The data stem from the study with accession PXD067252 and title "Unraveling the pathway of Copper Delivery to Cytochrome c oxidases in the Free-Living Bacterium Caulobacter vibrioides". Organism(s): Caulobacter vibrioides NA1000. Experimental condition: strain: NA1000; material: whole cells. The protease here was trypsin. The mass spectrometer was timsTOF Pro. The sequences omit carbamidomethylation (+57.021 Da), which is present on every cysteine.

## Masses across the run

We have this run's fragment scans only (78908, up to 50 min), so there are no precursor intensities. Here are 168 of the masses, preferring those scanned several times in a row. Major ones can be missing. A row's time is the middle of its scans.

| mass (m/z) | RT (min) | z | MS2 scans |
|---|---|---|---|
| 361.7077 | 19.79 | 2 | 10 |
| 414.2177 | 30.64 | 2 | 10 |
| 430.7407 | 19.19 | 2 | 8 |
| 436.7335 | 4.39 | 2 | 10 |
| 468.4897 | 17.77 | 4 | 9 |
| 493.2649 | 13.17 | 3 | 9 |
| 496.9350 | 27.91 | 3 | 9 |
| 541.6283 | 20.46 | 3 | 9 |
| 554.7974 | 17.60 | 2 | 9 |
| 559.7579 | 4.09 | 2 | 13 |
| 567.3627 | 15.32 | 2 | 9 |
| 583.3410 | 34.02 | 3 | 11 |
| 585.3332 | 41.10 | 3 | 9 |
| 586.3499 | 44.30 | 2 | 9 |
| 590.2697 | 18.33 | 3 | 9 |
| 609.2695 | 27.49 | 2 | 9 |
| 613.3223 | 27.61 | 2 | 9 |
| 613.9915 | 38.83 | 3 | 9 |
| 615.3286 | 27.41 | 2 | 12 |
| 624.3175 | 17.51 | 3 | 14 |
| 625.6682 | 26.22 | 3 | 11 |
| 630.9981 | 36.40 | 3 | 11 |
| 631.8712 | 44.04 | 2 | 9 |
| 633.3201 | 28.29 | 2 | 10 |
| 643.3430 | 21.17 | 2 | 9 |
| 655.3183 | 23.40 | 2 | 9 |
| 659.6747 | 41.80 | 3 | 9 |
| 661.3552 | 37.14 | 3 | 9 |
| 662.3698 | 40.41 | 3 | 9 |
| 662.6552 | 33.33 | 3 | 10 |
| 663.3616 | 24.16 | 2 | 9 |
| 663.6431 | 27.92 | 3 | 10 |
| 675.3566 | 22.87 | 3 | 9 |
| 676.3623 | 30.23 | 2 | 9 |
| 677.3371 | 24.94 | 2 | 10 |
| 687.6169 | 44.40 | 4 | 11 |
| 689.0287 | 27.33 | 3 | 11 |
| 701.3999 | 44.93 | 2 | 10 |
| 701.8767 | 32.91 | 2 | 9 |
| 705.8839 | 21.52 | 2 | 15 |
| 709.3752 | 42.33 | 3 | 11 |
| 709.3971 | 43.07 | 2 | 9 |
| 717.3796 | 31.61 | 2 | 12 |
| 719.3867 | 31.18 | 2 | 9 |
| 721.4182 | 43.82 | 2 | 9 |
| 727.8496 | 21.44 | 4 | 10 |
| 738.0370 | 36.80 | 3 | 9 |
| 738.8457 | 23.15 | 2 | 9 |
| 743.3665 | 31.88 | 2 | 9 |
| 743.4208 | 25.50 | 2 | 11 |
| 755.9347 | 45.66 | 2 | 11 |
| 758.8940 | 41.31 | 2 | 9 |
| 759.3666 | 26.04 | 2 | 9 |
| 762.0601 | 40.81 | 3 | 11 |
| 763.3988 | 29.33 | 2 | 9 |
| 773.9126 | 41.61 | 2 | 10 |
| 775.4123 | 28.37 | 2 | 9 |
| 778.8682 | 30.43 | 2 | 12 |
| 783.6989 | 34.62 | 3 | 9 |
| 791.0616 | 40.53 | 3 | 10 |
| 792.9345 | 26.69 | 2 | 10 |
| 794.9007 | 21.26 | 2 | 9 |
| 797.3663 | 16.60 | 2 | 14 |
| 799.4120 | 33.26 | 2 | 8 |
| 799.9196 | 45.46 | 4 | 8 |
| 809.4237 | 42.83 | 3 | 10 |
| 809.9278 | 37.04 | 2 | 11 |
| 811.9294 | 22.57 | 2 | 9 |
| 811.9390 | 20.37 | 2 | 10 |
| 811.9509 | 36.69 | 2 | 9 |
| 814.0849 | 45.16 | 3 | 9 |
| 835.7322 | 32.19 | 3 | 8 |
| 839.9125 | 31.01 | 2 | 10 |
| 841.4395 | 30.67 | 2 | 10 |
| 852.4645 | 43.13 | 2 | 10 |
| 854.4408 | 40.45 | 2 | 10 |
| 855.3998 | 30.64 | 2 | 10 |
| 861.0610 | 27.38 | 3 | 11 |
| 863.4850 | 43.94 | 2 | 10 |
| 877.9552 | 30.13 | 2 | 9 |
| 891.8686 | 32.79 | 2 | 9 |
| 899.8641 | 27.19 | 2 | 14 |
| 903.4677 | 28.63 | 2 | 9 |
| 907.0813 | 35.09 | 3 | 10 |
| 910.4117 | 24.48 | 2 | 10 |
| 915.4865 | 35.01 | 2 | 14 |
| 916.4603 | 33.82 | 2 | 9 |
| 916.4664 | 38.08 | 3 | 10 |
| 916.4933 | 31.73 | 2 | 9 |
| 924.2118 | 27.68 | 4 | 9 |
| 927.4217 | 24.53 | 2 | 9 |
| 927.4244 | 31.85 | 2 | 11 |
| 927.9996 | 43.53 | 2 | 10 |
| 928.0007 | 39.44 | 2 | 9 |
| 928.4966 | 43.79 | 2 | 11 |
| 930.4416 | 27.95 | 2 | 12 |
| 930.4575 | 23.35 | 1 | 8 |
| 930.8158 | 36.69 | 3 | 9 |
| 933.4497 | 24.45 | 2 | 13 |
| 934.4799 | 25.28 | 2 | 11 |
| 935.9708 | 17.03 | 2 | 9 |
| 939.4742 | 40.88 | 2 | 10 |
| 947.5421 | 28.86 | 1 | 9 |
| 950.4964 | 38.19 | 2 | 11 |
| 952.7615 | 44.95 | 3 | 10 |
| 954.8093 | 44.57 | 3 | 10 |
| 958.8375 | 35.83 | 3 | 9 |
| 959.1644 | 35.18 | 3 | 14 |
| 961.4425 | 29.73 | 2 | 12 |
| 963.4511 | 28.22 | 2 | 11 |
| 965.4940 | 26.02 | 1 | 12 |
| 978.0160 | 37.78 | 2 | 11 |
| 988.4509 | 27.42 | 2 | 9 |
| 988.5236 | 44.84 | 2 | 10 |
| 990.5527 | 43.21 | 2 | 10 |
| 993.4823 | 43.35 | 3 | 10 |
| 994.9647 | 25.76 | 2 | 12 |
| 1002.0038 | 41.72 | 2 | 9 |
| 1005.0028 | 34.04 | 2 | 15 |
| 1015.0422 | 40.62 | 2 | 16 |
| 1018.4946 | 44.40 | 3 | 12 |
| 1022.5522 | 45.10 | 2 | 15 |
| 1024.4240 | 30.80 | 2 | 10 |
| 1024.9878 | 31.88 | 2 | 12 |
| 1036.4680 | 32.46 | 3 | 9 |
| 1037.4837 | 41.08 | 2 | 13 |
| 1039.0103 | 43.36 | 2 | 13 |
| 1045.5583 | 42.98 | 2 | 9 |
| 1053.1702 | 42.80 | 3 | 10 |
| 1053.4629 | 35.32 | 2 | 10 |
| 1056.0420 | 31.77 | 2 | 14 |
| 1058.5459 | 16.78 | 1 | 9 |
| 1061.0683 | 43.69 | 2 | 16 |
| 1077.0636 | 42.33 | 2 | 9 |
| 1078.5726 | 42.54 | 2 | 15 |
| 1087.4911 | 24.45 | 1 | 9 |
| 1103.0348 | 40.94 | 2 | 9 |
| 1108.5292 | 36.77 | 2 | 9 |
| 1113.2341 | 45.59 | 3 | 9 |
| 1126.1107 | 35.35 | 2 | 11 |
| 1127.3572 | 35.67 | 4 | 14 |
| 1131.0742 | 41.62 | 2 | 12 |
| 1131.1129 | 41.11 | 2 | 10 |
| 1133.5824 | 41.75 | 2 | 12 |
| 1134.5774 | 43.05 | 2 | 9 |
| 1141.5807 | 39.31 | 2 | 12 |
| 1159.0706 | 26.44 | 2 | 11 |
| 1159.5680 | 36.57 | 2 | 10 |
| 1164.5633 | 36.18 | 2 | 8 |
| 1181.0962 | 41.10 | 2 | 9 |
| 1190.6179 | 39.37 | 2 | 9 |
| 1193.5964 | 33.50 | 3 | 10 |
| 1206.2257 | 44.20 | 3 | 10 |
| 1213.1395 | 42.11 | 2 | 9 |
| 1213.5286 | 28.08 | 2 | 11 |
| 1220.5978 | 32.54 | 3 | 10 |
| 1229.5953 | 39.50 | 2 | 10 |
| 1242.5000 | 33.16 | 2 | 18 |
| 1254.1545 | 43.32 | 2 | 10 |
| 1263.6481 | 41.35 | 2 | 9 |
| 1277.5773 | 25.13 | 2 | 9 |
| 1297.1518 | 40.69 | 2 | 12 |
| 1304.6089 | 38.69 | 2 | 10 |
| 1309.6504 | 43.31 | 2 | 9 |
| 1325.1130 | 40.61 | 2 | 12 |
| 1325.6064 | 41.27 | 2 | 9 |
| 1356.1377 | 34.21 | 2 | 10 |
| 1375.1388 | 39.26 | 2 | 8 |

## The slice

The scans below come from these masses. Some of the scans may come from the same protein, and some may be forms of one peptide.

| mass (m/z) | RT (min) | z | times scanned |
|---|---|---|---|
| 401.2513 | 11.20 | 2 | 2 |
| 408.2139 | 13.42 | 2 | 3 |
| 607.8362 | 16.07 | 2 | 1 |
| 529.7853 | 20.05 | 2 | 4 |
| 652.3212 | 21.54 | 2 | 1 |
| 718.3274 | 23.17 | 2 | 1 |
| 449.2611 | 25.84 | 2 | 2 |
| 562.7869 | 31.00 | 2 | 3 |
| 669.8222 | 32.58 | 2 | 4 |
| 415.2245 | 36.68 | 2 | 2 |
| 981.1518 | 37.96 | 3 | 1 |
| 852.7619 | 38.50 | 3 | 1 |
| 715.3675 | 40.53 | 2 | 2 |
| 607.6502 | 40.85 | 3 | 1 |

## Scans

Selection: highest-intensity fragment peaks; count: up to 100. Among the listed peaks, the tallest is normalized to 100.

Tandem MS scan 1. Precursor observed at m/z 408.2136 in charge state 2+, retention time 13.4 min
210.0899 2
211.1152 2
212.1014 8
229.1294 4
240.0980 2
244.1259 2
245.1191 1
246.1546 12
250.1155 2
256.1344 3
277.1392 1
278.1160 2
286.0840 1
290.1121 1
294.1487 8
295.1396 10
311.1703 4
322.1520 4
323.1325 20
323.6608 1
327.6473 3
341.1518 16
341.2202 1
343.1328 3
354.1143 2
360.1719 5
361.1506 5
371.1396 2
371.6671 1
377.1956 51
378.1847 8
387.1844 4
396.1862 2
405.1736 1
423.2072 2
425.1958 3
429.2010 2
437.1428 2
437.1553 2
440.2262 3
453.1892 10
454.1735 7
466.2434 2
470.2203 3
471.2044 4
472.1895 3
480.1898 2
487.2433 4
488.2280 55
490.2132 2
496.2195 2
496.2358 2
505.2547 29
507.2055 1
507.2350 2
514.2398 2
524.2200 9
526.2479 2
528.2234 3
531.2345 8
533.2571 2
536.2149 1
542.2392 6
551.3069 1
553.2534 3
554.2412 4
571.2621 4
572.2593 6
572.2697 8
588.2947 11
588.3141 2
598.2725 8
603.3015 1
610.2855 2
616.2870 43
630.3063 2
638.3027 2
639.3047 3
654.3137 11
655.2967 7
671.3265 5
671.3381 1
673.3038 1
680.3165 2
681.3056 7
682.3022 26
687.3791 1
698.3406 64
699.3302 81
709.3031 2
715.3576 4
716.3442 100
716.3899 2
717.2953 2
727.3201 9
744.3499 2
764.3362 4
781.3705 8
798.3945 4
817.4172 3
Possible peptides: none found

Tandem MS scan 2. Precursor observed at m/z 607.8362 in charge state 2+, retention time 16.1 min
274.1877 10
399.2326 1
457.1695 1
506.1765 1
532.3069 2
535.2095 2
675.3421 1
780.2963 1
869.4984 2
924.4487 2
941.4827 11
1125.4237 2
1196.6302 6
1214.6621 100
Possible peptides:
* RQLAATGGADVR: 0.60
From: Arginine biosynthesis bifunctional protein ArgJ (argJ, Q9A3Y4), if the peptide is right
What each peak is:
y2 +VR: 274.1877
y7: 675.3421
b10: 941.4827
b10-NH3: 924.4487
parent: 1214.6621

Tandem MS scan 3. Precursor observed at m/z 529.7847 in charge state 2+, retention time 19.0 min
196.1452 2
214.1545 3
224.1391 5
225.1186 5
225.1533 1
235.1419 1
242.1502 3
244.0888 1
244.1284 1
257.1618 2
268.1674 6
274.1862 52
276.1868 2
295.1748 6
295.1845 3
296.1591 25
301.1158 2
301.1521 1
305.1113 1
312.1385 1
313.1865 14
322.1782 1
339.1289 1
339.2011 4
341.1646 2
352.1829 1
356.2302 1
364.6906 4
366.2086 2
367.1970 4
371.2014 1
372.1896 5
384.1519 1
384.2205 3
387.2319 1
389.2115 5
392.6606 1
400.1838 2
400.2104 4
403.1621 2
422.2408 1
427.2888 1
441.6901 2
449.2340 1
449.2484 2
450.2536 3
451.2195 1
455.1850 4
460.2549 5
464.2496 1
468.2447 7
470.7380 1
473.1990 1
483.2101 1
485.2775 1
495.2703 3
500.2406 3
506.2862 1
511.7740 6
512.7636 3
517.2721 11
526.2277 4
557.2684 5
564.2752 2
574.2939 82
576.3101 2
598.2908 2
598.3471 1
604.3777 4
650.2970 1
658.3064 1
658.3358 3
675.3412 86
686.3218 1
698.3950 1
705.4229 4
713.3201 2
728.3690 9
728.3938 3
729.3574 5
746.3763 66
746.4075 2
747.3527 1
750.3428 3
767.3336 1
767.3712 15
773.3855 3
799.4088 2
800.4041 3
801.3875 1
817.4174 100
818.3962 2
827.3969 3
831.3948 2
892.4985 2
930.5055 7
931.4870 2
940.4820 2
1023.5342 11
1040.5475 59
Possible peptides:
* QLAATGGADVR: 0.99
From: Arginine biosynthesis bifunctional protein ArgJ (argJ, Q9A3Y4)
What each peak is:
y2 +VR: 274.1862
y3 +D: 389.2115
y4 +A: 460.2549
y5 +G: 517.2721
y6 +G: 574.2939
y7 +T: 675.3412
y8 +A: 746.3763
y9 +A: 817.4174
y10 +L: 930.5055
b2 +QL: 242.1502
b3 +A: 313.1865
b4 +A: 384.2205
b5 +T: 485.2775
y2-NH3: 257.1618
y3-H2O: 371.2014
y3-NH3: 372.1896
y5-NH3: 500.2406
y6-NH3: 557.2684
y7-NH3: 658.3064
y8-H2O: 728.3690
y8-NH3: 729.3574
y8-H2O++: 364.6906
y9-H2O: 799.4088
y9-H2O++: 400.2104
b2-H2O: 224.1391
b3-H2O: 295.1748
b3-NH3: 296.1591
b4-H2O: 366.2086
b4-NH3: 367.1970
b5-NH3: 468.2447
b9-H2O: 767.3712
a2: 214.1545
a4: 356.2302
int(AAT): 244.1284
int(GGAD): 301.1158
int(AATG): 301.1521

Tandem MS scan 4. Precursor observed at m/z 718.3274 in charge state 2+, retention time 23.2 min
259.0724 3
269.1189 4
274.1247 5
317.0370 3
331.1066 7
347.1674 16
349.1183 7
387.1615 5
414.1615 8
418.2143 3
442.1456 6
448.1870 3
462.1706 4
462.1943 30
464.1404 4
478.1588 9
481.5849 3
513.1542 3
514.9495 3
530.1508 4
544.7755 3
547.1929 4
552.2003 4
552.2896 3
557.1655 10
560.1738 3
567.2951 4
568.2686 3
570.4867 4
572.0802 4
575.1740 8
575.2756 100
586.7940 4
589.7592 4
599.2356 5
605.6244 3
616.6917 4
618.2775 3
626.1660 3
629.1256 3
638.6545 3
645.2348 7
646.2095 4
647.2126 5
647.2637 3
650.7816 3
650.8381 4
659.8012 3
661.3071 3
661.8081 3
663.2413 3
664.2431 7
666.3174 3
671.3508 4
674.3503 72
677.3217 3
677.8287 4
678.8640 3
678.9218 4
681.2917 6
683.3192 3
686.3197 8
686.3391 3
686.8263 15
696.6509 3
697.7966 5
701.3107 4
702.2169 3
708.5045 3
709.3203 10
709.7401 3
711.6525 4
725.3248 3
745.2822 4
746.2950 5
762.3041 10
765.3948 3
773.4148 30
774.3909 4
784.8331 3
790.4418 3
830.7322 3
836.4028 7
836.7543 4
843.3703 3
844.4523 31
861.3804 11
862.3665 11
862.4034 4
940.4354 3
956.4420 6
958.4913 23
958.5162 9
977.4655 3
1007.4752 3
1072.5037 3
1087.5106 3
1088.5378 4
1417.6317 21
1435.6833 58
Possible peptides:
* GGSM[Oxidation]ENAVVIDGDR: 0.99
From: UDP-3-O-acyl-N-acetylglucosamine deacetylase (lpxC, A0A0H3C9F2)
What each peak is:
y3 +GDR: 347.1674
y4 +D: 462.1943
y5 +I: 575.2756
y6 +V: 674.3503
y7 +V: 773.4148
y8 +A: 844.4523
y9 +N: 958.4913
y12++ +SM[Oxidation]E: 661.3071
b4: 349.1183
b5 +E: 478.1588
b7 +NA: 663.2413
b8 +V: 762.3041
b9 +V: 861.3804
b4-H2O: 331.1066
b5-CH4SO: 414.1615
b6-NH3: 575.1740
b7-H2O: 645.2348
b7-NH3: 646.2095
b8-NH3: 745.2822
b9-H2O: 843.3703
b10-H2O: 956.4420
parent-H2O++: 709.3203
y12++ 13C: 661.8081

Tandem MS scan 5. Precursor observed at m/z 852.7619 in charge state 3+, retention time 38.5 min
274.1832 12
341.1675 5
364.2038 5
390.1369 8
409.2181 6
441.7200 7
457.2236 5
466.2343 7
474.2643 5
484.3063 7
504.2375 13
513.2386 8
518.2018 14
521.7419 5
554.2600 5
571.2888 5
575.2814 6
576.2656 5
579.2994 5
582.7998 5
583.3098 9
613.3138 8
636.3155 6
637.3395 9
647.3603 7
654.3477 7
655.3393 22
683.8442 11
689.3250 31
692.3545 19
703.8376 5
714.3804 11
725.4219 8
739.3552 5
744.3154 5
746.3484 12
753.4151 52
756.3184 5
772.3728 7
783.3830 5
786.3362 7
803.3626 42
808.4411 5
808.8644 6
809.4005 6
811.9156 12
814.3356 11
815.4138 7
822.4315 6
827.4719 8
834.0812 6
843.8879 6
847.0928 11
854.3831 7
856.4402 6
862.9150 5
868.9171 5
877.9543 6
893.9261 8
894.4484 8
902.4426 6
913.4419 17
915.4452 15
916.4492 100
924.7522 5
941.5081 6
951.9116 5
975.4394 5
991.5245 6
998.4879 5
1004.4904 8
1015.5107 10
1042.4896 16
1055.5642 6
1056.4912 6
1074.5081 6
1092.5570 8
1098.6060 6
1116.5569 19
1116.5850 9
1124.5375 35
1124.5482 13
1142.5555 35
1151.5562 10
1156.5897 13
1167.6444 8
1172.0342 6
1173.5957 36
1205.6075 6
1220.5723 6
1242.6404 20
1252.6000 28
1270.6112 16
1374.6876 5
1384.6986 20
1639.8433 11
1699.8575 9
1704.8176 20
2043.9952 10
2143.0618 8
Possible peptides:
* VPVTADAVCQTQLGTVINNADDVR: 0.99
From: UDP-3-O-acyl-N-acetylglucosamine deacetylase (lpxC, A0A0H3C9F2)
What each peak is:
y2 +VR: 274.1832
y4 +DD: 504.2375
y5 +A: 575.2814
y6 +N: 689.3250
y7 +N: 803.3626
y8 +I: 916.4492
y9 +V: 1015.5107
y10 +T: 1116.5569
y11 +G: 1173.5957
y15++: 822.4315
y16++ +C: 902.4426
b6: 583.3098
b7 +A: 654.3477
b8 +V: 753.4151
b9 +C: 913.4419
b11 +QT: 1142.5555
b12 +Q: 1270.6112
y7-NH3: 786.3362
y9-NH3: 998.4879
y16-NH3++: 893.9261
y23-NH3++: 1220.5723
b11-H2O: 1124.5375
b12-H2O: 1252.6000
a8: 725.4219
parent-NH3+++: 847.0928
int(CQTQ): 518.2018

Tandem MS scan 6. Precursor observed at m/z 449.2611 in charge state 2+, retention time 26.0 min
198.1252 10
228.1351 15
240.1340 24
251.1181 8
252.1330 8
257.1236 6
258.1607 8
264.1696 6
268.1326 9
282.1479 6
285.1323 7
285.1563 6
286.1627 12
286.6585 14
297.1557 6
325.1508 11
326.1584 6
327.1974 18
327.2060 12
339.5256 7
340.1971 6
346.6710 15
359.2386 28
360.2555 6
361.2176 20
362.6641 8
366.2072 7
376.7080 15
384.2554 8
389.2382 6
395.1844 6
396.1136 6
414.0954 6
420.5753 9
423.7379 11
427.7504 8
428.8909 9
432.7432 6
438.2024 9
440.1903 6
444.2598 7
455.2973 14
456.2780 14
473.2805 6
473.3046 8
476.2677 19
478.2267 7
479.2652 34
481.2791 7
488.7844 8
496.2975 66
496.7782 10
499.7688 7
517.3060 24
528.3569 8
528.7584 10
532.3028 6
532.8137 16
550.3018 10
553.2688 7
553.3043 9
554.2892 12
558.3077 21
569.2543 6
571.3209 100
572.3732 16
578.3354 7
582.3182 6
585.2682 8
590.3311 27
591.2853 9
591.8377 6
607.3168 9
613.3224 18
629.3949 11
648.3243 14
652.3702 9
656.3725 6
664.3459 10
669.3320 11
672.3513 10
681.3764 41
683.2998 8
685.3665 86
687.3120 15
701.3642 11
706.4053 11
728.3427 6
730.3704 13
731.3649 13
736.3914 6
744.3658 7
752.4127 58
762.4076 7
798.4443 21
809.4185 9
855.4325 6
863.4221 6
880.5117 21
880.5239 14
Possible peptides:
* VLNPEGLR: 0.95
From: UDP-3-O-acyl-N-acetylglucosamine deacetylase (lpxC, A0A0H3C9F2)
What each peak is:
y5: 571.3209
y5++: 286.1627
y6 +N: 685.3665
y7 +L: 798.4443
b3 +VLN: 327.2060
b5 +PE: 553.3043
y5-NH3: 554.2892

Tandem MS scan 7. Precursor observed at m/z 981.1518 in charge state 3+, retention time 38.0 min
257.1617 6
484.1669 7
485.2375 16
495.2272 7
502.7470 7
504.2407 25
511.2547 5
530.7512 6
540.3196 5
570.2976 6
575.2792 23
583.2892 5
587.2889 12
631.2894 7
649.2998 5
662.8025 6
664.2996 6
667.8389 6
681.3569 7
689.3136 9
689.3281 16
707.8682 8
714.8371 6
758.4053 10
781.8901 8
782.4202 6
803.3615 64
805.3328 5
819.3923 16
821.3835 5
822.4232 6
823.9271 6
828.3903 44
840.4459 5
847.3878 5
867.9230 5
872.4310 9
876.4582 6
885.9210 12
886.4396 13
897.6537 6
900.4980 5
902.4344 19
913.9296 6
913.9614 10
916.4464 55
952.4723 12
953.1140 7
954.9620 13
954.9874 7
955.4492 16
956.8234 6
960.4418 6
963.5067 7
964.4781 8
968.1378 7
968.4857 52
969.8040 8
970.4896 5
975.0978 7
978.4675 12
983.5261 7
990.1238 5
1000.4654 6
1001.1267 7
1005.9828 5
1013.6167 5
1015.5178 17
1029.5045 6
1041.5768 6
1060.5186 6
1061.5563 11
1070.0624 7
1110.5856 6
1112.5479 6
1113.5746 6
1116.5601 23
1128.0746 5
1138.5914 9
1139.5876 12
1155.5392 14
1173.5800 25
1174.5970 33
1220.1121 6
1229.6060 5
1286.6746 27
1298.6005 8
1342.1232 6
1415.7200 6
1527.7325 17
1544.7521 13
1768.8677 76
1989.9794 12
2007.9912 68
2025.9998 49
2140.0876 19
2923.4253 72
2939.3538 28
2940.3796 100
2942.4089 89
Against scan 5, this peptide measures about 385.17 Da heavier. Shared peaks include that scan's y6, y7, y8, y9, y10, y11, y15++ and y16++. Shifted by that mass: scan 5's b6 to 968.4857 (b9 here), b8 to 1138.5914 (b11 here), b9 to 1298.6005 (b12 here), b11 to 1527.7325 (b14 here).
Possible peptides:
* DNRVPVTADAVCQTQLGTVINNADDVR: 0.99
From: UDP-3-O-acyl-N-acetylglucosamine deacetylase (lpxC, A0A0H3C9F2)
What each peak is:
y4: 504.2407
y5 +A: 575.2792
y6 +N: 689.3281
y7 +N: 803.3615
y8 +I: 916.4464
y9 +V: 1015.5178
y10 +T: 1116.5601
y11 +G: 1173.5800
y11++: 587.2889
y12 +L: 1286.6746
y13++ +Q: 707.8682
y14++ +T: 758.4053
y15++ +Q: 822.4232
y16++ +C: 902.4344
b4: 485.2375
b6 +PV: 681.3569
b7 +T: 782.4202
b9 +AD: 968.4857
b11 +AV: 1138.5914
b12 +C: 1298.6005
b14 +QT: 1527.7325
b15++ +Q: 828.3903
b16 +L: 1768.8677
b19 +GTV: 2025.9998
b20++ +I: 1070.0624
y2-NH3: 257.1617
y18-H2O++: 978.4675
y23-H2O++: 1220.1121
b10-H2O++: 511.2547
b15-H2O++: 819.3923
b18-H2O++: 954.9620
b18-NH3++: 955.4492
b19-H2O: 2007.9912
a11: 1110.5856
b11 13C: 1139.5876

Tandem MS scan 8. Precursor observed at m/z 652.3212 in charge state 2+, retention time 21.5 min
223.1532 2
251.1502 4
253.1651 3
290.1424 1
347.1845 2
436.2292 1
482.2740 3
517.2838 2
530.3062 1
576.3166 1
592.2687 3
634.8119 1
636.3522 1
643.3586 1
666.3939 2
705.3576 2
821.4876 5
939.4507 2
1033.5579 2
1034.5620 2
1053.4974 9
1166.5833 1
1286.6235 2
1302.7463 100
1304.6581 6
Possible peptides:
* HINAYLGGTSDR: 0.99
From: IclR family HTH transcriptional regulator (CCNA_01888, A0A0H3C8F4)
What each peak is:
y2 +DR: 290.1424
y6: 592.2687
y7 +L: 705.3576
y9 +AY: 939.4507
y10 +N: 1053.4974
y11 +I: 1166.5833
b2 +HI: 251.1502
b4 +NA: 436.2292
b3-H2O: 347.1845
a2: 223.1532

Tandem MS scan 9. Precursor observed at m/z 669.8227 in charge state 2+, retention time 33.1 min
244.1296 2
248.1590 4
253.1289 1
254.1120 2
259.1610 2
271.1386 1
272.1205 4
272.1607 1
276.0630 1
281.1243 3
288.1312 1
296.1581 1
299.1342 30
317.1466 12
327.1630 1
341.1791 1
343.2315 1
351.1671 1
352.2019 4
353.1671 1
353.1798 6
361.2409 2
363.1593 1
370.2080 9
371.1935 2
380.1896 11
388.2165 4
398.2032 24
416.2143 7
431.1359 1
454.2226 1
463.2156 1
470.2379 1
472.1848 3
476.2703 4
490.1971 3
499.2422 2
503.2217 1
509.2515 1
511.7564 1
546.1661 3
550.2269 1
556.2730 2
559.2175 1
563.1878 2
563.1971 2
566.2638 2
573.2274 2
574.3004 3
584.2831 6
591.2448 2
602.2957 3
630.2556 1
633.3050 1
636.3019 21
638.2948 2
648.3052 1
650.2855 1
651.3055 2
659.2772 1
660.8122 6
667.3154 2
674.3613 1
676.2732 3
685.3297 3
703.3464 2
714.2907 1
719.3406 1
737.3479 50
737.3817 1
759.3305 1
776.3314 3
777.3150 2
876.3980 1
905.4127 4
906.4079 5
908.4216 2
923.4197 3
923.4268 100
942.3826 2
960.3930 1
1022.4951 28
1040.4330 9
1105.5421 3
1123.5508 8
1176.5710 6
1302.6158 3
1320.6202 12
Possible peptides:
* GSATVWTCDLTK: 0.99
From: Arginine biosynthesis bifunctional protein ArgJ (argJ, Q9A3Y4)
What each peak is:
y2 +TK: 248.1590
y3 +L: 361.2409
y4 +D: 476.2703
y5 +C: 636.3019
y6 +T: 737.3479
y7 +W: 923.4268
y8 +V: 1022.4951
y8++: 511.7564
y9 +T: 1123.5508
b4: 317.1466
b5 +V: 416.2143
b6 +W: 602.2957
b7 +T: 703.3464
y3-H2O: 343.2315
y6-H2O: 719.3406
y7-H2O: 905.4127
y7-NH3: 906.4079
y9-H2O: 1105.5421
y10-H2O: 1176.5710
b4-H2O: 299.1342
b5-H2O: 398.2032
b6-H2O: 584.2831
b7-H2O: 685.3297
b9-H2O: 960.3930
a5: 388.2165
a6: 574.3004
parent-H2O++: 660.8122
int(ATV): 272.1607
int(CD): 276.0630
int(TCDL): 490.1971
int(WTCD): 563.1878

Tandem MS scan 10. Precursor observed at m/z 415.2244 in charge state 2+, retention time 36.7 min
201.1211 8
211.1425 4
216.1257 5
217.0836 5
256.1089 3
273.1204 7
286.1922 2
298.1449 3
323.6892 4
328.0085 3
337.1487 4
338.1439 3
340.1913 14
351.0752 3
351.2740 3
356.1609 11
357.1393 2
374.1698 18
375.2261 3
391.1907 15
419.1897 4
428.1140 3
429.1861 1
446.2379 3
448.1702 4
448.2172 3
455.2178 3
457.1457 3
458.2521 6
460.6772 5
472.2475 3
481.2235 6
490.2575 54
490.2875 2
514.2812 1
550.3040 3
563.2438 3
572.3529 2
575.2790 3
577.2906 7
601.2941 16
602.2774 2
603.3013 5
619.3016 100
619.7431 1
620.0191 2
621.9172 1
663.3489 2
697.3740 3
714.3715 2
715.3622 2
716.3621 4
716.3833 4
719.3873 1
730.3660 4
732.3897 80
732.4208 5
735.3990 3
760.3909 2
Possible peptides:
* LPEVESR: 0.99
From: Arginine biosynthesis bifunctional protein ArgJ (argJ, Q9A3Y4)
What each peak is:
y3 +ESR: 391.1907
y4 +V: 490.2575
y5 +E: 619.3016
y6 +P: 716.3621
b2 +LP: 211.1425
y3-NH3: 374.1698
y4-H2O: 472.2475
y5-H2O: 601.2941
y5-NH3: 602.2774

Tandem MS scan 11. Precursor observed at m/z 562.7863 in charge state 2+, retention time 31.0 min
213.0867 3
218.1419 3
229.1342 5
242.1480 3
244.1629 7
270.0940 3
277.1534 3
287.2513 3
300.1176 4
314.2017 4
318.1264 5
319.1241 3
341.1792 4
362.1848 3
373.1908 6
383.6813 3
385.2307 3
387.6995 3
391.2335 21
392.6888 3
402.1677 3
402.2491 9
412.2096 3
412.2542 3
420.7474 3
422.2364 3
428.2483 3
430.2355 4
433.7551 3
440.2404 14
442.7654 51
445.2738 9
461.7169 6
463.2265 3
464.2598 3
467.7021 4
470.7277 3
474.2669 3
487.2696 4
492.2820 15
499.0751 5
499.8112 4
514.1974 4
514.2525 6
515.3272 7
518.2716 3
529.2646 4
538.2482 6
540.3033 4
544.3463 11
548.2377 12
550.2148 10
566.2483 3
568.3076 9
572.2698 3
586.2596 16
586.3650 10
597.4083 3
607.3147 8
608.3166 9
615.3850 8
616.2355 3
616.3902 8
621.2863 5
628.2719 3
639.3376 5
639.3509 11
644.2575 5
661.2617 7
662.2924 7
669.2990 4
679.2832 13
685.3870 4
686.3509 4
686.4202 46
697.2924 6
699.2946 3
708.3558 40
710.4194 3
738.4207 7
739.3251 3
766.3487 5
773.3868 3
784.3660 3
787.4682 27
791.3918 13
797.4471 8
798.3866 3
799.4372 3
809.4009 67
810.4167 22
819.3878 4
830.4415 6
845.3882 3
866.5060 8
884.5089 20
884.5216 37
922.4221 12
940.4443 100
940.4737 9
Possible peptides:
* AIMTTDTFPK: 0.99
From: Arginine biosynthesis bifunctional protein ArgJ (argJ, Q9A3Y4)
What each peak is:
y2 +PK: 244.1629
y3 +F: 391.2335
y4 +T: 492.2820
y5 +D: 607.3147
y6 +T: 708.3558
y7 +T: 809.4009
y8 +M: 940.4443
y8++: 470.7277
b5: 518.2716
y4-H2O: 474.2669
y7-H2O: 791.3918
y8-H2O: 922.4221
y8-H2O++: 461.7169
Likely also present: AGLPTAAVQAVK, 2+, precursor 563.33. Ions: b3 242.1480, y4 445.2738, y5 544.3463, y6 615.3850, y7 686.4202, y8 787.4682, y9 884.5216

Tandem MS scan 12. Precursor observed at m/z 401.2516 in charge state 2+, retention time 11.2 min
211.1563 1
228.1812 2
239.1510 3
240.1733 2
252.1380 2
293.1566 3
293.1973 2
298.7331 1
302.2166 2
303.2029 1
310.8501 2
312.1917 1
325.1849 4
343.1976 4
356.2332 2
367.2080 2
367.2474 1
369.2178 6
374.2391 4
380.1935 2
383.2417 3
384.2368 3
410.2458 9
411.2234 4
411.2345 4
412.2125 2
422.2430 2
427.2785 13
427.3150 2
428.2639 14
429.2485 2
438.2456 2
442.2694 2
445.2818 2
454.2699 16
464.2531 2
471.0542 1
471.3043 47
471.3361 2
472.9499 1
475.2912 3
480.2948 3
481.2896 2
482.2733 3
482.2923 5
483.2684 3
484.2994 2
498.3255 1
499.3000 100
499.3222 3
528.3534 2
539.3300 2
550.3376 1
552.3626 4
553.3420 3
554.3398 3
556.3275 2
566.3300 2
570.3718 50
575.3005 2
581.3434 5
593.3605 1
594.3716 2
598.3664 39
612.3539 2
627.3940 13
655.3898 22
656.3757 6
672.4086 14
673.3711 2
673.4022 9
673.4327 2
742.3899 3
Possible peptides:
* RVATAVGK: 0.99
From: Arginine biosynthesis bifunctional protein ArgJ (argJ, Q9A3Y4)
What each peak is:
y3 +VGK: 303.2029
y4 +A: 374.2391
y5 +T: 475.2912
b4: 428.2639
b5 +A: 499.3000
b6 +V: 598.3664
b7 +G: 655.3898
y7-H2O: 627.3940
b2-NH3: 239.1510
b4-H2O: 410.2458
b4-NH3: 411.2345
b5-H2O: 481.2896
b5-NH3: 482.2733
b6-NH3: 581.3434
a2: 228.1812
a5: 471.3043
a6: 570.3718
int(VATA): 343.1976

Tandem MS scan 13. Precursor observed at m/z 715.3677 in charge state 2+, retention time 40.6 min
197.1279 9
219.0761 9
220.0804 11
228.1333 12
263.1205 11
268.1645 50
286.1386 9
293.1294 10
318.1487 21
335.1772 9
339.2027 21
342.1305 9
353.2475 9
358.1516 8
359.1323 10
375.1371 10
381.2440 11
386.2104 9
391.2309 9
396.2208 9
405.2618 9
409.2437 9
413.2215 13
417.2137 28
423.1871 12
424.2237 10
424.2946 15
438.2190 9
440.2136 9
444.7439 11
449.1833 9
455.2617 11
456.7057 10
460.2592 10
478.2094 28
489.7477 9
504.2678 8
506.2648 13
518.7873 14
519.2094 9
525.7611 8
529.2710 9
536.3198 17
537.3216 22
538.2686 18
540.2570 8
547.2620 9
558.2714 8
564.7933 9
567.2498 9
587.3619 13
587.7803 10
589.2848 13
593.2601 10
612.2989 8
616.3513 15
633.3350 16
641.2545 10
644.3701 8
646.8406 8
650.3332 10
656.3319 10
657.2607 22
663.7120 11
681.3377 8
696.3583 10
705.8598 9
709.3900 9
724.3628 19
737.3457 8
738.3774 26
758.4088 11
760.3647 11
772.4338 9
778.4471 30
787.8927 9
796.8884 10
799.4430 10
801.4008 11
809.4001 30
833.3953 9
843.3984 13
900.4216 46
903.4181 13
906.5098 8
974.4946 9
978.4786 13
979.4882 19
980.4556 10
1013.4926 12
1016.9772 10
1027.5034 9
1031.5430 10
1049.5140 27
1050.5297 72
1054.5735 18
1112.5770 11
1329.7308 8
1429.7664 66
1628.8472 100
Possible peptides:
* SMVVLGYLNYDR: 0.90
From: IclR family HTH transcriptional regulator (CCNA_01888, A0A0H3C8F4)
What each peak is:
y4: 567.2498
y6 +YL: 843.3984
y7 +G: 900.4216
y8 +L: 1013.4926
y9 +V: 1112.5770
b2 +SM: 219.0761
b3 +V: 318.1487
b4 +V: 417.2137

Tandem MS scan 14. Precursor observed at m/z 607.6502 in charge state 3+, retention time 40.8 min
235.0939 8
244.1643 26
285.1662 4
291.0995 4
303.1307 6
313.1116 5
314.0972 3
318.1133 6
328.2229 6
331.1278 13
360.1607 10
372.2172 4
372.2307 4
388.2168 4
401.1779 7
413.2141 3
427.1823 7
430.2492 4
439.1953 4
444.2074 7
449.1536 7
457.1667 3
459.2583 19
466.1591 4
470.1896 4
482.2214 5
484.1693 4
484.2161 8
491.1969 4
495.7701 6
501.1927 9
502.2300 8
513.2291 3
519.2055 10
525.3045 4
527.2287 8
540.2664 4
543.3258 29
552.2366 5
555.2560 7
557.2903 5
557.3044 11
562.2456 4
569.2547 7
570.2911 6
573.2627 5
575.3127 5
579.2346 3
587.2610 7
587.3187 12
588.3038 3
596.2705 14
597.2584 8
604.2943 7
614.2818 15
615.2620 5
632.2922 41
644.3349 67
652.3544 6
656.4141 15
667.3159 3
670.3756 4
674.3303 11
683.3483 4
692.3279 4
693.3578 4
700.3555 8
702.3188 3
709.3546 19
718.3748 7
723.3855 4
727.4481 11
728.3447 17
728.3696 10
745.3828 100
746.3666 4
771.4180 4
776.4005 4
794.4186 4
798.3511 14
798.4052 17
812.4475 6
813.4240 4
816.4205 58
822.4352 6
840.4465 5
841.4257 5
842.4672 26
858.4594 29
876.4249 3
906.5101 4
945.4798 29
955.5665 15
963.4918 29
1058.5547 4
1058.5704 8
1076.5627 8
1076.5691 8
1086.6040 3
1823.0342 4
Possible peptides:
* STNDTLLLFATGQSGAPK: 0.99
From: Arginine biosynthesis bifunctional protein ArgJ (argJ, Q9A3Y4)
What each peak is:
y2 +PK: 244.1643
y4 +GA: 372.2307
y5 +S: 459.2583
y6 +Q: 587.3187
y7 +G: 644.3349
y9 +AT: 816.4205
y10 +F: 963.4918
y11 +L: 1076.5691
b3 +STN: 303.1307
b5 +DT: 519.2055
b6 +L: 632.2922
b7 +L: 745.3828
b8 +L: 858.4594
b10 +FA: 1076.5627
y6-NH3: 570.2911
y8-NH3: 728.3696
y9-H2O: 798.4052
y10-H2O: 945.4798
y11-H2O: 1058.5704
b5-H2O: 501.1927
b6-H2O: 614.2818
b6-NH3: 615.2620
b7-NH3: 728.3447
b8-H2O: 840.4465
b8-NH3: 841.4257
b10-H2O: 1058.5547
a6: 604.2943
int(TLL): 328.2229
int(TND): 331.1278
int(NDTL): 444.2074

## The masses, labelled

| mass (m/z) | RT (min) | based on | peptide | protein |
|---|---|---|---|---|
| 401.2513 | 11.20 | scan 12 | RVATAVGK | argJ |
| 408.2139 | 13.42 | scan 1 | no label | - |
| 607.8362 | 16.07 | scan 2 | RQLAATGGADVR (uncertain) | argJ, if the peptide is right |
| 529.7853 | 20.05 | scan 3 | QLAATGGADVR | argJ |
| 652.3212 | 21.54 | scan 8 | HINAYLGGTSDR | IclR family HTH transcriptional regulator (A0A0H3C8F4) |
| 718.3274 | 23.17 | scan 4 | GGSM[Oxidation]ENAVVIDGDR | lpxC |
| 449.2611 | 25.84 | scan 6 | VLNPEGLR | lpxC |
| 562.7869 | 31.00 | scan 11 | AIMTTDTFPK | argJ |
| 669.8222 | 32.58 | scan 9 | GSATVWTCDLTK | argJ |
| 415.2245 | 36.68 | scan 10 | LPEVESR | argJ |
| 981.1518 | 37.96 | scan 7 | DNRVPVTADAVCQTQLGTVINNADDVR | lpxC |
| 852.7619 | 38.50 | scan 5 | VPVTADAVCQTQLGTVINNADDVR | lpxC |
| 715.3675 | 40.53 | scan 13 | SMVVLGYLNYDR | IclR family HTH transcriptional regulator (A0A0H3C8F4) |
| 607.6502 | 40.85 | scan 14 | STNDTLLLFATGQSGAPK | argJ |

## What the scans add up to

- Scans 3, 9, 10, 11, 12 and 14: 6 peptides of Arginine biosynthesis bifunctional protein ArgJ (argJ, Q9A3Y4). These scans cover residues 60-70, 93-100, 130-136, 148-157, 226-243 and 381-392 of its 403 residues. Scan 2 may belong here too.
- Scans 4, 5, 6 and 7: 4 peptides of UDP-3-O-acyl-N-acetylglucosamine deacetylase (lpxC, A0A0H3C9F2). These scans cover residues 52-78 and 212-233 of its 298 residues.
- Scans 8 and 13: 2 peptides of IclR family HTH transcriptional regulator (CCNA_01888, A0A0H3C8F4). These scans cover residues 48-59 and 160-171 of its 257 residues.